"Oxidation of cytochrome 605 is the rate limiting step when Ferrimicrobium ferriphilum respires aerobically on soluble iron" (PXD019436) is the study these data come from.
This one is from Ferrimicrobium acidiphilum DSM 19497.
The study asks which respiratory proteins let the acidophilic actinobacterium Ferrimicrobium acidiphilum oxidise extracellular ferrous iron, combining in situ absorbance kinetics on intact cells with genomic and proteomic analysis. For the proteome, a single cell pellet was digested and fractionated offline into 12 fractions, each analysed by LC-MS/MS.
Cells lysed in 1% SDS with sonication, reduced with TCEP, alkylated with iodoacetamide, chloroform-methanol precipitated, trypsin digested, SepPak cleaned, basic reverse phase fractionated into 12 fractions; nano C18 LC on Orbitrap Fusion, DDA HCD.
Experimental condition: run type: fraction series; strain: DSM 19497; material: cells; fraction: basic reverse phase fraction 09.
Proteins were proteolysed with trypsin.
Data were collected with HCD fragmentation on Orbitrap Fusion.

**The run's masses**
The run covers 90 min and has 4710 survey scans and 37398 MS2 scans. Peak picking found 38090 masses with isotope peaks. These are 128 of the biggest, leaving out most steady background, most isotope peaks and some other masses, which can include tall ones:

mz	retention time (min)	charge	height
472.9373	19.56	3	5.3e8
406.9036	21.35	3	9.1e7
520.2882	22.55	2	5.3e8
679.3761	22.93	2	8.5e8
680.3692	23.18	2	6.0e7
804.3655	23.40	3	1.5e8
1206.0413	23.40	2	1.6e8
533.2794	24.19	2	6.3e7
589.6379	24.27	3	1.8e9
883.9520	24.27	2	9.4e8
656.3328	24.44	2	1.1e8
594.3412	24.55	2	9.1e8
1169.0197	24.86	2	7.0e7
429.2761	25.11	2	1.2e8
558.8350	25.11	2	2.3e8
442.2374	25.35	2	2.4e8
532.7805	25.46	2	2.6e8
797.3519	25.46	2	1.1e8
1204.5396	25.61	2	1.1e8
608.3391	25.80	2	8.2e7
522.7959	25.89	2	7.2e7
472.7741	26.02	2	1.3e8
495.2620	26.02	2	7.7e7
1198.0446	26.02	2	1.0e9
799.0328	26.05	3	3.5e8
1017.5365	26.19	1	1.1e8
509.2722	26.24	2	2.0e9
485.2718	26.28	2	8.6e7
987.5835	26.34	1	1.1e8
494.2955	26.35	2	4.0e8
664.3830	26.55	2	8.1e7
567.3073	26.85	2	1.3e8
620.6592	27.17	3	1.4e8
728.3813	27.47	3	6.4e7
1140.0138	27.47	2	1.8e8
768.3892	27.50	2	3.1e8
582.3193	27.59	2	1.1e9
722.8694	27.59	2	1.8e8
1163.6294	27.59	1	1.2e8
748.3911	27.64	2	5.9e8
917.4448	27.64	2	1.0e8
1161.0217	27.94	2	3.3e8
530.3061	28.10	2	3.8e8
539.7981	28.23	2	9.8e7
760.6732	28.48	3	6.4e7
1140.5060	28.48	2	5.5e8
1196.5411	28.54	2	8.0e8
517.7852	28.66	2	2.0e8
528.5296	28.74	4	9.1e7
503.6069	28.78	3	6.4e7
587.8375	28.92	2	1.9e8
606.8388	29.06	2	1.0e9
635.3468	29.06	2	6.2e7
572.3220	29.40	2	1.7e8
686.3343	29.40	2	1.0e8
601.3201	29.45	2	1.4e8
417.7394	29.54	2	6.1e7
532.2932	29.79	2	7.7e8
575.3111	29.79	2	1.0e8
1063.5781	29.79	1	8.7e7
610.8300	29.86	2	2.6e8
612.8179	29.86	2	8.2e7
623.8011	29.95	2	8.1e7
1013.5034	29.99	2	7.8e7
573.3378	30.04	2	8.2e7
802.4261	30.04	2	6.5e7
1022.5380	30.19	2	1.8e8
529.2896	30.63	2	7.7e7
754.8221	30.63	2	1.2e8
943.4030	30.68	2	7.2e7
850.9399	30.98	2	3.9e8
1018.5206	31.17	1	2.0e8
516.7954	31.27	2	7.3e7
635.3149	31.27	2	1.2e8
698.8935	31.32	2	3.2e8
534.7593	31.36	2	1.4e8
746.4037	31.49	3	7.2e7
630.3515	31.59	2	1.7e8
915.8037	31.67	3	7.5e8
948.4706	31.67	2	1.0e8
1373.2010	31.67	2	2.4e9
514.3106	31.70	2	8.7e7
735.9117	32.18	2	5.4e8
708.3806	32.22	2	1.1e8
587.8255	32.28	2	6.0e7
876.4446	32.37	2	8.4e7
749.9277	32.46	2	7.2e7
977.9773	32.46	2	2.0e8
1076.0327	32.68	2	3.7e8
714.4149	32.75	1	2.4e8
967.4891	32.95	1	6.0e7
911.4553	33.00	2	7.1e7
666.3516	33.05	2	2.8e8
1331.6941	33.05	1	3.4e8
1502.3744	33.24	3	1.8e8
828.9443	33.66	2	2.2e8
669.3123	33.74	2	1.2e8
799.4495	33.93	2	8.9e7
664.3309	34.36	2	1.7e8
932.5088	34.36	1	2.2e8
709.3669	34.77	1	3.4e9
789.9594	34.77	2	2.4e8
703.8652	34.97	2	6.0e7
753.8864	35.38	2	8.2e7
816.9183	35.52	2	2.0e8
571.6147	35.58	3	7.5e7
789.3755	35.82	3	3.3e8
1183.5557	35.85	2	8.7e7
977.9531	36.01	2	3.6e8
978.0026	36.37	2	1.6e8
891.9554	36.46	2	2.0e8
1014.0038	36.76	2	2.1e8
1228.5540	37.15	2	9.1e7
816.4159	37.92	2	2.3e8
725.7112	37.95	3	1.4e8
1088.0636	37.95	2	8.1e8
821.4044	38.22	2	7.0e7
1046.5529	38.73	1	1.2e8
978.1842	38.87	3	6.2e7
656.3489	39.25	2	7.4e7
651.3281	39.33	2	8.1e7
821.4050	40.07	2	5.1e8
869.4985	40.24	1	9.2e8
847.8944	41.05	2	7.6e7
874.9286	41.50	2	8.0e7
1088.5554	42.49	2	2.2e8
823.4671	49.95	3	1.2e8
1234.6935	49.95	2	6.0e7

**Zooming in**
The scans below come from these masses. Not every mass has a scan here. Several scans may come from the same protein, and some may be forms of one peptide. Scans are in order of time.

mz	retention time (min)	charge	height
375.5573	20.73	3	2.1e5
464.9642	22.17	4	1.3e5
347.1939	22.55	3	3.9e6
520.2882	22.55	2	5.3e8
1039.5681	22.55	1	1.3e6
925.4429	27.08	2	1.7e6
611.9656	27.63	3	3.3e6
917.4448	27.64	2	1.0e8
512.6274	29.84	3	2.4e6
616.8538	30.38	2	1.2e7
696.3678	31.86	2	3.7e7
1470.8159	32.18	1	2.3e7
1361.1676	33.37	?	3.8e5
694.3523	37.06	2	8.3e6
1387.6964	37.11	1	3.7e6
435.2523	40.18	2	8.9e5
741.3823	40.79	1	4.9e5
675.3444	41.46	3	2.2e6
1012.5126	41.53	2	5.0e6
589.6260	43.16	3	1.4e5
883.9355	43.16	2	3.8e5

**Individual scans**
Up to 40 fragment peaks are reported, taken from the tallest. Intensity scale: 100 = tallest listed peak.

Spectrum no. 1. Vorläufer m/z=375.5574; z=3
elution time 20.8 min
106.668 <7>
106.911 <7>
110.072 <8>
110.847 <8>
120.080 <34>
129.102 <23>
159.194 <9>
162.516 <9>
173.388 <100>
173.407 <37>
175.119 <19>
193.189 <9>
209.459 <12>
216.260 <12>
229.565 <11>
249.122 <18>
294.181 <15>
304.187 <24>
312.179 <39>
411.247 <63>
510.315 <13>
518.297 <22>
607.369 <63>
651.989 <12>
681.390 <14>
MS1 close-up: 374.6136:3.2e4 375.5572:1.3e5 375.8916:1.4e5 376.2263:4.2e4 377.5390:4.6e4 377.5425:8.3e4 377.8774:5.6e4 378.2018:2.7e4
Ion assignments: 175.119 y1, 312.179 y2, 411.247 y3, 510.315 y4, 607.369 y5, 304.187 y5++, 518.297 b4, 249.122 a2, 110.072 imm. H, 120.080 imm. F
Candidate: FEKIPVVHR
Estimated confidence: very high, 99%

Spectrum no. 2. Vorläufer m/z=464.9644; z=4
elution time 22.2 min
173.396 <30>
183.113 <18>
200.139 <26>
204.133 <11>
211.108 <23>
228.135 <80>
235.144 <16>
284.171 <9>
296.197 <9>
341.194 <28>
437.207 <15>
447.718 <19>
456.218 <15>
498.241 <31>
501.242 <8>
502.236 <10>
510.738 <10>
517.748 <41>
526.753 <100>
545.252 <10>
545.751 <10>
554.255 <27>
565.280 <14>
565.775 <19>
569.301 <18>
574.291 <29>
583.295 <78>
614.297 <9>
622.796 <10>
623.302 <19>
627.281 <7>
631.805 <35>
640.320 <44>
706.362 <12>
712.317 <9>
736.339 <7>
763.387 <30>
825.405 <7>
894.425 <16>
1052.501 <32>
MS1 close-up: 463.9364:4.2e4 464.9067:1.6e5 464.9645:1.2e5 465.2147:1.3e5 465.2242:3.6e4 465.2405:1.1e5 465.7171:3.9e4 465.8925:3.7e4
Ion assignments: 284.171 y2, 736.339 b5, 437.207 b6++, 510.738 b7++, 554.255 b8++, 545.252 b8-H2O++, 545.751 b8-NH3++, 627.281 b9-NH3++
Candidate: RTFW(+15.99)EHFSYSTDHK
Estimated confidence: very low, 35%

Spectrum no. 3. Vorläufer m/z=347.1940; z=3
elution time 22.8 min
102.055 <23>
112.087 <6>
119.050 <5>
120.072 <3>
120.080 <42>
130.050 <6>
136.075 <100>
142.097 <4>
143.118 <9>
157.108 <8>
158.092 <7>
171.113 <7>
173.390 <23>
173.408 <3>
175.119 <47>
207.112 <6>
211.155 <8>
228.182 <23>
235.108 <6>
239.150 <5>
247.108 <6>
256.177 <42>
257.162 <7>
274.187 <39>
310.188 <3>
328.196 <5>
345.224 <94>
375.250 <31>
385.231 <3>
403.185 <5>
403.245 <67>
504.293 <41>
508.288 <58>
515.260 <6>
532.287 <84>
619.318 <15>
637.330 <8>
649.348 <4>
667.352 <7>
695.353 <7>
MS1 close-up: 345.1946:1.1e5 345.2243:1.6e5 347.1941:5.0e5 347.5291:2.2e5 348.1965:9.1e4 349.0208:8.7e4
Ion assignments: 175.119 y1, 274.187 y2, 345.224 y3, 508.288 y4, 637.330 y5, 256.177 b2, 403.245 b3, 532.287 b4, 695.353 b5, 157.108 y1-H2O, 158.092 y1-NH3, 257.162 y2-NH3, 328.196 y3-NH3, 619.318 y5-H2O, 239.150 b2-NH3, 120.080 b2-NH3++, 385.231 b3-H2O, 515.260 b4-NH3, 228.182 a2, 375.250 a3, 504.293 a4, 667.352 a5, 143.118 internal-AV-CO, 171.113 internal-AV, 207.112 internal-YA-CO, 235.108 internal-YA, 102.055 imm. E, 112.087 imm. R-NH3, 136.075 imm. Y
Candidate: RVFEYAVR
Estimated confidence: very high, 99%

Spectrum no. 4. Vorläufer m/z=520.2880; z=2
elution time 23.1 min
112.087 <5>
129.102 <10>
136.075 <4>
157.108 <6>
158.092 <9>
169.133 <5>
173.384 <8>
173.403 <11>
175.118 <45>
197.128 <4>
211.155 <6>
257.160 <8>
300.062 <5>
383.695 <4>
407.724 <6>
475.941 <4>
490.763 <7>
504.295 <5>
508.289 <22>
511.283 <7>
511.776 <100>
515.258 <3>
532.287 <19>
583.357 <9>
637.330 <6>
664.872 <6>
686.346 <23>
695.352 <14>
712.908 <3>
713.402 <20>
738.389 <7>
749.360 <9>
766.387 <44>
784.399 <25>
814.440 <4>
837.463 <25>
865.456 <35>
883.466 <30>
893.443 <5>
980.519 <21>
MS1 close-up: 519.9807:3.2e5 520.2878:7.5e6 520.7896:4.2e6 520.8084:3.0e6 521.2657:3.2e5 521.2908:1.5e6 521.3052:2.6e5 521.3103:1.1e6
Same neutral mass as scan 3, in a different charge state and at about the same time. The peaks in common include scan 3's b4, b5, y1, y4 and y5.
Ion assignments: 175.118 y1, 508.289 y4, 637.330 y5, 784.399 y6, 883.466 y7, 532.287 b4, 695.352 b5, 766.387 b6, 383.695 b6++, 865.456 b7, 157.108 y1-H2O, 158.092 y1-NH3, 257.160 y2-NH3, 515.258 b4-NH3, 749.360 b6-NH3, 504.295 a4, 738.389 a6, 837.463 a7, 511.283 precursor-H2O++, 511.776 precursor-NH3++, 112.087 imm. R-NH3, 136.075 imm. Y
Candidate: RVFEYAVR
Estimated confidence: very high, 99%

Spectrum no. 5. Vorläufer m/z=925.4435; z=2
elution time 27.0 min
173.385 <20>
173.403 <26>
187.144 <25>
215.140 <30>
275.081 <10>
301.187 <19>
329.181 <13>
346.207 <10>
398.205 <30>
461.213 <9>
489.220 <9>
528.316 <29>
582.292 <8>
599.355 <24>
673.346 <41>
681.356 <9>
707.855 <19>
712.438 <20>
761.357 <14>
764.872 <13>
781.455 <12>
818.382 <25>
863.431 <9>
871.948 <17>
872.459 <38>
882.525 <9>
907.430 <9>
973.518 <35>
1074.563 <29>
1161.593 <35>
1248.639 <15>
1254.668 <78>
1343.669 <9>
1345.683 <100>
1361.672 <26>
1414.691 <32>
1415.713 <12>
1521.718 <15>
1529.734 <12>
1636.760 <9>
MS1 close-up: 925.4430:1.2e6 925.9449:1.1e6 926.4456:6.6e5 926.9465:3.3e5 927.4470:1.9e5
Ion assignments: 301.187 y3, 528.316 y6, 599.355 y7, 712.438 y8, 872.459 y9, 973.518 y10, 1074.563 y11, 1161.593 y12, 1248.639 y13, 1361.672 y14, 1521.718 y15, 761.357 y15++, 818.382 y16++, 215.140 b2, 329.181 b3, 489.220 b4, 1343.669 y14-H2O, 187.144 a2, 275.081 internal-NC(+57.02)
Candidate: TINC(+57.02)P(+15.99)SSTTC(+57.02)LAGGLGPK
Estimated confidence: high, 90%

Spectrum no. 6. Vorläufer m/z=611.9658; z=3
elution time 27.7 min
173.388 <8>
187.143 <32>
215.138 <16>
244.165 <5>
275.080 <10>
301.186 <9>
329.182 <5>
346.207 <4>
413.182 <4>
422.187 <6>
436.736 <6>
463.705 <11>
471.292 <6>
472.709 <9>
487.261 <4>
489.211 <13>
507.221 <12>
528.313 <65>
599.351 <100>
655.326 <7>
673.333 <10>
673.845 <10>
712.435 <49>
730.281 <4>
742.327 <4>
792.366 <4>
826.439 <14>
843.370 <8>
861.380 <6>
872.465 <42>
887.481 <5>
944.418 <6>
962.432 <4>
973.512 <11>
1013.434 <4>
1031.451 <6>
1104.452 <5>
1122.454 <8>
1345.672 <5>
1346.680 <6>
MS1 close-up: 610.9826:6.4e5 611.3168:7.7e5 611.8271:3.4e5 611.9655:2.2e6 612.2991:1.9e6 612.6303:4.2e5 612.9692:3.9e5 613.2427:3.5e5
Compared with scan 5, this peptide measures about 16.00 Da lighter. Recurring here: scan 5's b3, b4, y3, y6, y7, y8, y9 and y10. Shifted by that mass: scan 5's y14 to 1345.672.
Ion assignments: 244.165 y2, 301.186 y3, 471.292 y5, 528.313 y6, 599.351 y7, 712.435 y8, 872.465 y9, 436.736 y9++, 973.512 y10, 487.261 y10++, 1345.672 y14, 215.138 b2, 329.182 b3, 489.211 b4, 861.380 b8, 962.432 b9, 1122.454 b10, 843.370 b8-H2O, 944.418 b9-H2O, 1104.452 b10-H2O, 187.143 a2, 275.080 internal-NC(+57.02), 1346.680 y14 isotope
Candidate: TINC(+57.02)PSSTTC(+57.02)LAGGLGPK
Estimated confidence: very high, 99%

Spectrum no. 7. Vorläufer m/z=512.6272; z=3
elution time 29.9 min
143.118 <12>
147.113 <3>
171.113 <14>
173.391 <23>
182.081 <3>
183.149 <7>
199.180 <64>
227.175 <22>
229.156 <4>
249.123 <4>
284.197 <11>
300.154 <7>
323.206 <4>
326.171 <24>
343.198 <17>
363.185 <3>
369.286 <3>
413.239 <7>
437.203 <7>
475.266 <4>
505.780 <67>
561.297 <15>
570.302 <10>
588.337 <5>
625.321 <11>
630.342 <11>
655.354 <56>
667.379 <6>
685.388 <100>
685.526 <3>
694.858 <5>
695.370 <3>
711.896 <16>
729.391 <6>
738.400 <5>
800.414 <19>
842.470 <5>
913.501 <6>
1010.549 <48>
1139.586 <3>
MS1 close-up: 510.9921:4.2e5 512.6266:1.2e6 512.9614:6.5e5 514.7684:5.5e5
Ion assignments: 147.113 y1, 363.185 y3, 588.337 y5, 685.388 y6, 343.198 y6++, 800.414 y7, 913.501 y8, 1010.549 y9, 505.780 y9++, 1139.586 y10, 570.302 y10++, 655.354 y12++, 711.896 y13++, 227.175 b2, 284.197 b3, 667.379 y6-H2O, 561.297 y10-H2O++, 199.180 a2, 143.118 internal-LG-CO, 171.113 internal-LG, 300.154 internal-GLE, 323.206 internal-PPK, 326.171 internal-PID, 413.239 internal-LGLE
Candidate: LLGLEPIDPPKSEK
Estimated confidence: very high, 99%

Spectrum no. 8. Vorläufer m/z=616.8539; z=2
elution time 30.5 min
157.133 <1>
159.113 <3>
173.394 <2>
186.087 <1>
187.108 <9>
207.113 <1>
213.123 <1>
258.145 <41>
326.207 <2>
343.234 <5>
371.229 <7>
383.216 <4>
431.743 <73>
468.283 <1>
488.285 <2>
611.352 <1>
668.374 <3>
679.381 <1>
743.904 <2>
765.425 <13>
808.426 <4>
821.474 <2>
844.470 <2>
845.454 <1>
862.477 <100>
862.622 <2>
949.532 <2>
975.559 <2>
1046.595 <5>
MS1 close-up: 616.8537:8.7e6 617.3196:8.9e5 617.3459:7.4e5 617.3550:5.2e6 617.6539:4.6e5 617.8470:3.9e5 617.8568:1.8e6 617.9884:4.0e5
Ion assignments: 611.352 y5, 668.374 y6, 765.425 y7, 383.216 y7++, 862.477 y8, 431.743 y8++, 975.559 y9, 488.285 y9++, 1046.595 y10, 187.108 b2, 258.145 b3, 371.229 b4, 468.283 b5, 844.470 y8-H2O, 845.454 y8-NH3, 159.113 a2, 343.234 a4
Candidate: SVALPPGPELPR
Estimated confidence: very high, 99%

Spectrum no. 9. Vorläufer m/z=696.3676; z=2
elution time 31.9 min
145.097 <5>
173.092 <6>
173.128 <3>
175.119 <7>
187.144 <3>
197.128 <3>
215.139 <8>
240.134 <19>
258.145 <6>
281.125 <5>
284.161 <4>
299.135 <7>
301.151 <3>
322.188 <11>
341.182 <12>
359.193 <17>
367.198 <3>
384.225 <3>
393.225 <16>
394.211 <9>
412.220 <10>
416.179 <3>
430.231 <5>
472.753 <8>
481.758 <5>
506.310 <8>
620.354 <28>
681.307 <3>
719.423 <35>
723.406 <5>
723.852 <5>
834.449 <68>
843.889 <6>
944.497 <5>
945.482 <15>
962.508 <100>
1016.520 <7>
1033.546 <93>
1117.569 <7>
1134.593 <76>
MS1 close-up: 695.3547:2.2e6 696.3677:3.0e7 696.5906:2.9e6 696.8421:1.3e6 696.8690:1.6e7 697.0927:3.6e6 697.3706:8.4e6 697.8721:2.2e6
Ion assignments: 175.119 y1, 322.188 y2, 393.225 y3, 506.310 y4, 620.354 y5, 719.423 y6, 834.449 y7, 962.508 y8, 481.758 y8++, 1033.546 y9, 1134.593 y10, 258.145 b3, 359.193 b4, 430.231 b5, 944.497 y8-H2O, 945.482 y8-NH3, 472.753 y8-H2O++, 1016.520 y9-NH3, 1117.569 y10-NH3, 240.134 b3-H2O, 341.182 b4-H2O, 412.220 b5-H2O, 145.097 internal-TA-CO, 173.092 internal-TA, 187.144 internal-IT-CO, 197.128 internal-IT-H2O, 215.139 internal-IT, 301.151 internal-TAQ, 416.179 internal-TAQD
Candidate: GSITAQDVNLAFR
Estimated confidence: very high, 99%

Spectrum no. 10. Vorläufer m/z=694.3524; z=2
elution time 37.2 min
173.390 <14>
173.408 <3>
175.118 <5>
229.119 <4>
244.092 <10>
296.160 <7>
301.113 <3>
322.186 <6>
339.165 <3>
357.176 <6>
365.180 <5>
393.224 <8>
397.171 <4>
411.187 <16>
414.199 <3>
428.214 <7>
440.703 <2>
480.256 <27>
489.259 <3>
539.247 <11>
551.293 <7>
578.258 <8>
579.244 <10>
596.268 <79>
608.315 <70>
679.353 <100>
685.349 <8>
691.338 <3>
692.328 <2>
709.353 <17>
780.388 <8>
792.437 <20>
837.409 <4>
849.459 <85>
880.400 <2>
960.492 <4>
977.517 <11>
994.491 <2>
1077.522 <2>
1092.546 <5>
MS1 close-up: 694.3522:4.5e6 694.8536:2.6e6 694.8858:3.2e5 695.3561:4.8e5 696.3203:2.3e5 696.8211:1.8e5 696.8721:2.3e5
Ion assignments: 175.118 y1, 322.186 y2, 393.224 y3, 480.256 y4, 551.293 y5, 608.315 y6, 679.353 y7, 792.437 y8, 849.459 y9, 977.517 y10, 489.259 y10++, 1092.546 y11, 296.160 b3, 411.187 b4, 539.247 b5, 596.268 b6, 709.353 b7, 780.388 b8, 837.409 b9, 960.492 y10-NH3, 578.258 b6-H2O, 579.244 b6-NH3, 691.338 b7-H2O, 692.328 b7-NH3, 685.349 precursor-H2O++, 229.119 internal-LD, 244.092 internal-DQ, 301.113 internal-DQG, 357.176 internal-LDQ, 414.199 internal-LDQG, 428.214 internal-ALDQ
Candidate: (-17.03)-QALDQGLAGASAFR
Estimated confidence: very high, 99%

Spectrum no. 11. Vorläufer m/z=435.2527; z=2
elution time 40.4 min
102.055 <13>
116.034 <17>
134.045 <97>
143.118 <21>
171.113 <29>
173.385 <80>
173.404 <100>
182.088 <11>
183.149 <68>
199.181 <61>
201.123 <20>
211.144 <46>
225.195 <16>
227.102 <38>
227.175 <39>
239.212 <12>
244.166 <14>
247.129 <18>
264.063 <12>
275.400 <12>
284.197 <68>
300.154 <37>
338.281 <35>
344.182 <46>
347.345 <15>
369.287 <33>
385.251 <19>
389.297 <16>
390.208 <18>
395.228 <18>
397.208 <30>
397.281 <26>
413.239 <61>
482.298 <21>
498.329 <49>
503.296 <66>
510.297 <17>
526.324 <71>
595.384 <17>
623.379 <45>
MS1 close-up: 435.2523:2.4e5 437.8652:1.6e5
Relative to scan 7, the neutral mass is about 666.37 Da lighter. The peaks in common include that scan's b2 and b3. Shifted by that mass: scan 7's y7 to 134.045 (y1 here), y8 to 247.129 (y2 here), y9 to 344.182 (y3 here).
Ion assignments: 134.045 y1, 247.129 y2, 344.182 y3, 227.175 b2, 284.197 b3, 397.281 b4, 526.324 b5, 623.379 b6, 116.034 y1-H2O, 199.181 a2, 369.287 a4, 498.329 a5, 595.384 a6, 300.154 internal-GLE, 397.208 internal-GLEP, 413.239 internal-LGLE, 102.055 imm. E
Candidate: LLGLEPID
Estimated confidence: very high, 99%

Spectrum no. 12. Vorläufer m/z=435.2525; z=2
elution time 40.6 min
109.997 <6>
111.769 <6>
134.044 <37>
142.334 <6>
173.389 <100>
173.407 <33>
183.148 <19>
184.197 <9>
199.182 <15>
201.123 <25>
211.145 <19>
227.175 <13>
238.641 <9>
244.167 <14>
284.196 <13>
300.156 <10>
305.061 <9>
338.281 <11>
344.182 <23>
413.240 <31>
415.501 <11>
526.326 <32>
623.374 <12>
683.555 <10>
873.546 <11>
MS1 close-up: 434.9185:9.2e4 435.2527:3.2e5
Same precursor as scan 11 and at about the same time. The peaks in common include that scan's b2, b3, b5, b6, y1 and y3.
Ion assignments: 134.044 y1, 344.182 y3, 227.175 b2, 284.196 b3, 526.326 b5, 623.374 b6, 199.182 a2, 300.156 internal-GLE, 413.240 internal-LGLE
Candidate: LLGLEPID
Estimated confidence: very high, 98%

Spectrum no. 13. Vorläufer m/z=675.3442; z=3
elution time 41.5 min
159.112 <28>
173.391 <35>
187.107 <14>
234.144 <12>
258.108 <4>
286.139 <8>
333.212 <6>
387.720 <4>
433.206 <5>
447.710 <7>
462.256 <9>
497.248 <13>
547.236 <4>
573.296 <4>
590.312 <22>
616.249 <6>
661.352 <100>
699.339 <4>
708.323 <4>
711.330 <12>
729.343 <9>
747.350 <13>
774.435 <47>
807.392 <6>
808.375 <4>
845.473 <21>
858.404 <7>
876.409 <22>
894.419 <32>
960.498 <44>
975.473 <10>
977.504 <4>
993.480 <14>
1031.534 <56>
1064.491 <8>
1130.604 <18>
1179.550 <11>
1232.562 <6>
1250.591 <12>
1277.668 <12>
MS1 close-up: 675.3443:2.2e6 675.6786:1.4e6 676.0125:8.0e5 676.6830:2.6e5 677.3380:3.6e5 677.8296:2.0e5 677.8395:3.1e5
Ion assignments: 234.144 y2, 333.212 y3, 462.256 y4, 590.312 y5, 661.352 y6, 774.435 y7, 387.720 y7++, 845.473 y8, 960.498 y9, 1031.534 y10, 1130.604 y11, 1277.668 y12, 187.107 b2, 547.236 b6, 747.350 b8, 894.419 b9, 993.480 b10, 1179.550 b12, 1250.591 b13, 616.249 b7-H2O, 729.343 b8-H2O, 876.409 b9-H2O, 975.473 b10-H2O, 1232.562 b13-H2O, 159.112 a2, 258.108 internal-QE, 286.139 internal-VAD, 433.206 internal-FVAD
Candidate: SVGSSESLFVADAIAQEVSK
Estimated confidence: very high, 99%

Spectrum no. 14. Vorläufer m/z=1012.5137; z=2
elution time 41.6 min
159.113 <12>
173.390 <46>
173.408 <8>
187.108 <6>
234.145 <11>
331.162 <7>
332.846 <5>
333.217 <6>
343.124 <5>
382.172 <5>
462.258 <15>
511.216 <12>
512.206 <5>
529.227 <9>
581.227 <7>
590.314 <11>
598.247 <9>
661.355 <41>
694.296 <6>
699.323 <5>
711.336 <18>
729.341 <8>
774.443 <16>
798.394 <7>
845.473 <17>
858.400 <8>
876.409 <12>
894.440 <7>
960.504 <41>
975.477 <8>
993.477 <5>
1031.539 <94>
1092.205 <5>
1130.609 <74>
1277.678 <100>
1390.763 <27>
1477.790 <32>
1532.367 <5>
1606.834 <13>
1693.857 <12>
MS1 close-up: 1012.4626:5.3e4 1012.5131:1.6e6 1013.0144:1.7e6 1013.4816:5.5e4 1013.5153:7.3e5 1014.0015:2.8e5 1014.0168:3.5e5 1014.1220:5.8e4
Same neutral mass as scan 13, in a different charge state and at about the same time. Shared peaks include that scan's y5, y6, y7, y8, y9, y10, y11 and y12.
Ion assignments: 234.145 y2, 333.217 y3, 462.258 y4, 590.314 y5, 661.355 y6, 774.443 y7, 845.473 y8, 960.504 y9, 1031.539 y10, 1130.609 y11, 1277.678 y12, 1390.763 y13, 1477.790 y14, 1606.834 y15, 1693.857 y16, 187.108 b2, 331.162 b4, 529.227 b6-H2O, 729.341 b8-H2O, 876.409 b9-H2O, 975.477 b10-H2O, 159.113 a2
Candidate: SVGSSESLFVADAIAQEVSK
Estimated confidence: very high, 99%

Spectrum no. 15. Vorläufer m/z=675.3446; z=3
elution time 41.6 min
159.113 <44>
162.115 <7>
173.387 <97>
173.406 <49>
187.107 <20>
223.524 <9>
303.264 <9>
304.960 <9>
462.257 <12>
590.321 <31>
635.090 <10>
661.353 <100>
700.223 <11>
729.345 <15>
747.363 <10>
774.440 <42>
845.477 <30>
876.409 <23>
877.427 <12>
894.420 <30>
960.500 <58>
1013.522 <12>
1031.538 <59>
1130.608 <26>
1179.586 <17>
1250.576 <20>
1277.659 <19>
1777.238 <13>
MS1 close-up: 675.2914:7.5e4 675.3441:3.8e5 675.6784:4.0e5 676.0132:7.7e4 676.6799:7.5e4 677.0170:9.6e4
Same neutral mass as scan 14, in a different charge state and at about the same time. Recurring here: scan 14's y5, y6, y7, y8, y9, y10, y11 and y12.
Ion assignments: 462.257 y4, 590.321 y5, 661.353 y6, 774.440 y7, 845.477 y8, 960.500 y9, 1031.538 y10, 1130.608 y11, 1277.659 y12, 187.107 b2, 747.363 b8, 894.420 b9, 1250.576 b13, 1013.522 y10-H2O, 729.345 b8-H2O, 876.409 b9-H2O, 159.113 a2
Candidate: SVGSSESLFVADAIAQEVSK
Estimated confidence: very high, 99%

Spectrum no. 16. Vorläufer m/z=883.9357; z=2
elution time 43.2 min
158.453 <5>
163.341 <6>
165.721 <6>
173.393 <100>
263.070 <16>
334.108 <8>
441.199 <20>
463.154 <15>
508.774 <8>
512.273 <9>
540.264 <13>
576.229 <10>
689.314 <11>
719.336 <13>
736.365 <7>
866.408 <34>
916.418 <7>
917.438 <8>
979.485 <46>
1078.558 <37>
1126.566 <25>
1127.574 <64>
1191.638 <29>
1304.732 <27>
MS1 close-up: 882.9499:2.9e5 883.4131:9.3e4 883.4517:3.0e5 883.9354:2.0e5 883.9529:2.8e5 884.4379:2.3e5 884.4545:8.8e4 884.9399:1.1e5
Ion assignments: 719.336 y6, 866.408 y7, 979.485 y8, 1078.558 y9, 1191.638 y10, 1304.732 y11, 263.070 b2, 334.108 b3, 463.154 b4, 576.229 b5, 689.314 b6
Candidate: M(+15.99)DAELLVIFVNESDR
Estimated confidence: very high, 99%

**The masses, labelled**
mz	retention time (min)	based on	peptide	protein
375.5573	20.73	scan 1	FEKIPVVHR	ctaD2
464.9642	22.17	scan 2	RTFW(+15.99)EHFSYSTDHK (only a guess)	ctaD2, if the peptide is right
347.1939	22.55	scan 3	RVFEYAVR	ctaD2
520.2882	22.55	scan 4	RVFEYAVR	ctaD2
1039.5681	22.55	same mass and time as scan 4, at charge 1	RVFEYAVR	ctaD2
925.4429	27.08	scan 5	TINC(+57.02)P(+15.99)SSTTC(+57.02)LAGGLGPK	Ycf48-like protein (A0A0D8FWB3)
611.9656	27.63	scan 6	TINC(+57.02)PSSTTC(+57.02)LAGGLGPK	Ycf48-like protein (A0A0D8FWB3)
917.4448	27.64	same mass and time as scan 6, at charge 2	TINC(+57.02)PSSTTC(+57.02)LAGGLGPK	Ycf48-like protein (A0A0D8FWB3)
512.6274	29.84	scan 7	LLGLEPIDPPKSEK	ctaD2
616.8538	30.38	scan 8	SVALPPGPELPR	Ycf48-like protein (A0A0D8FWB3)
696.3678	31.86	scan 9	GSITAQDVNLAFR	gap2
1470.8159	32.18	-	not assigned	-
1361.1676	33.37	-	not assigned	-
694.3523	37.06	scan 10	(-17.03)-QALDQGLAGASAFR	Uncharacterized protein (A0A0D8FX19)
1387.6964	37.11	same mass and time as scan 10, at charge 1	(-17.03)-QALDQGLAGASAFR	Uncharacterized protein (A0A0D8FX19)
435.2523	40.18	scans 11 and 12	LLGLEPID	ctaD2
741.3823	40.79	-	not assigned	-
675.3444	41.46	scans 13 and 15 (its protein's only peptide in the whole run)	SVGSSESLFVADAIAQEVSK	thyX (rests on one peptide)
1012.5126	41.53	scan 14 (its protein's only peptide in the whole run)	SVGSSESLFVADAIAQEVSK	thyX (rests on one peptide)
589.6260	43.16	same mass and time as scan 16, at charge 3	M(+15.99)DAELLVIFVNESDR	Uncharacterized protein (A0A0D8FX19)
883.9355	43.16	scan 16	M(+15.99)DAELLVIFVNESDR	Uncharacterized protein (A0A0D8FX19)

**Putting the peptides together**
- Scans 1, 3, 4, 7, 11 and 12: 4 peptides of Cytochrome c oxidase subunit 1 (ctaD2, A0A0D8FS82). These scans cover residues 96-109, 543-550 and 610-618 of its 649 residues. Scan 2 may belong here too.
- Scans 5, 6 and 8: 2 peptides of Ycf48-like protein (hcf1361, A0A0D8FWB3). These scans cover residues 263-274 and 282-299 of its 456 residues.
- Scans 10 and 16: 2 peptides of Uncharacterized protein (FEAC_05030, A0A0D8FX19). These scans cover residues 1-15 and 28-41 of its 104 residues.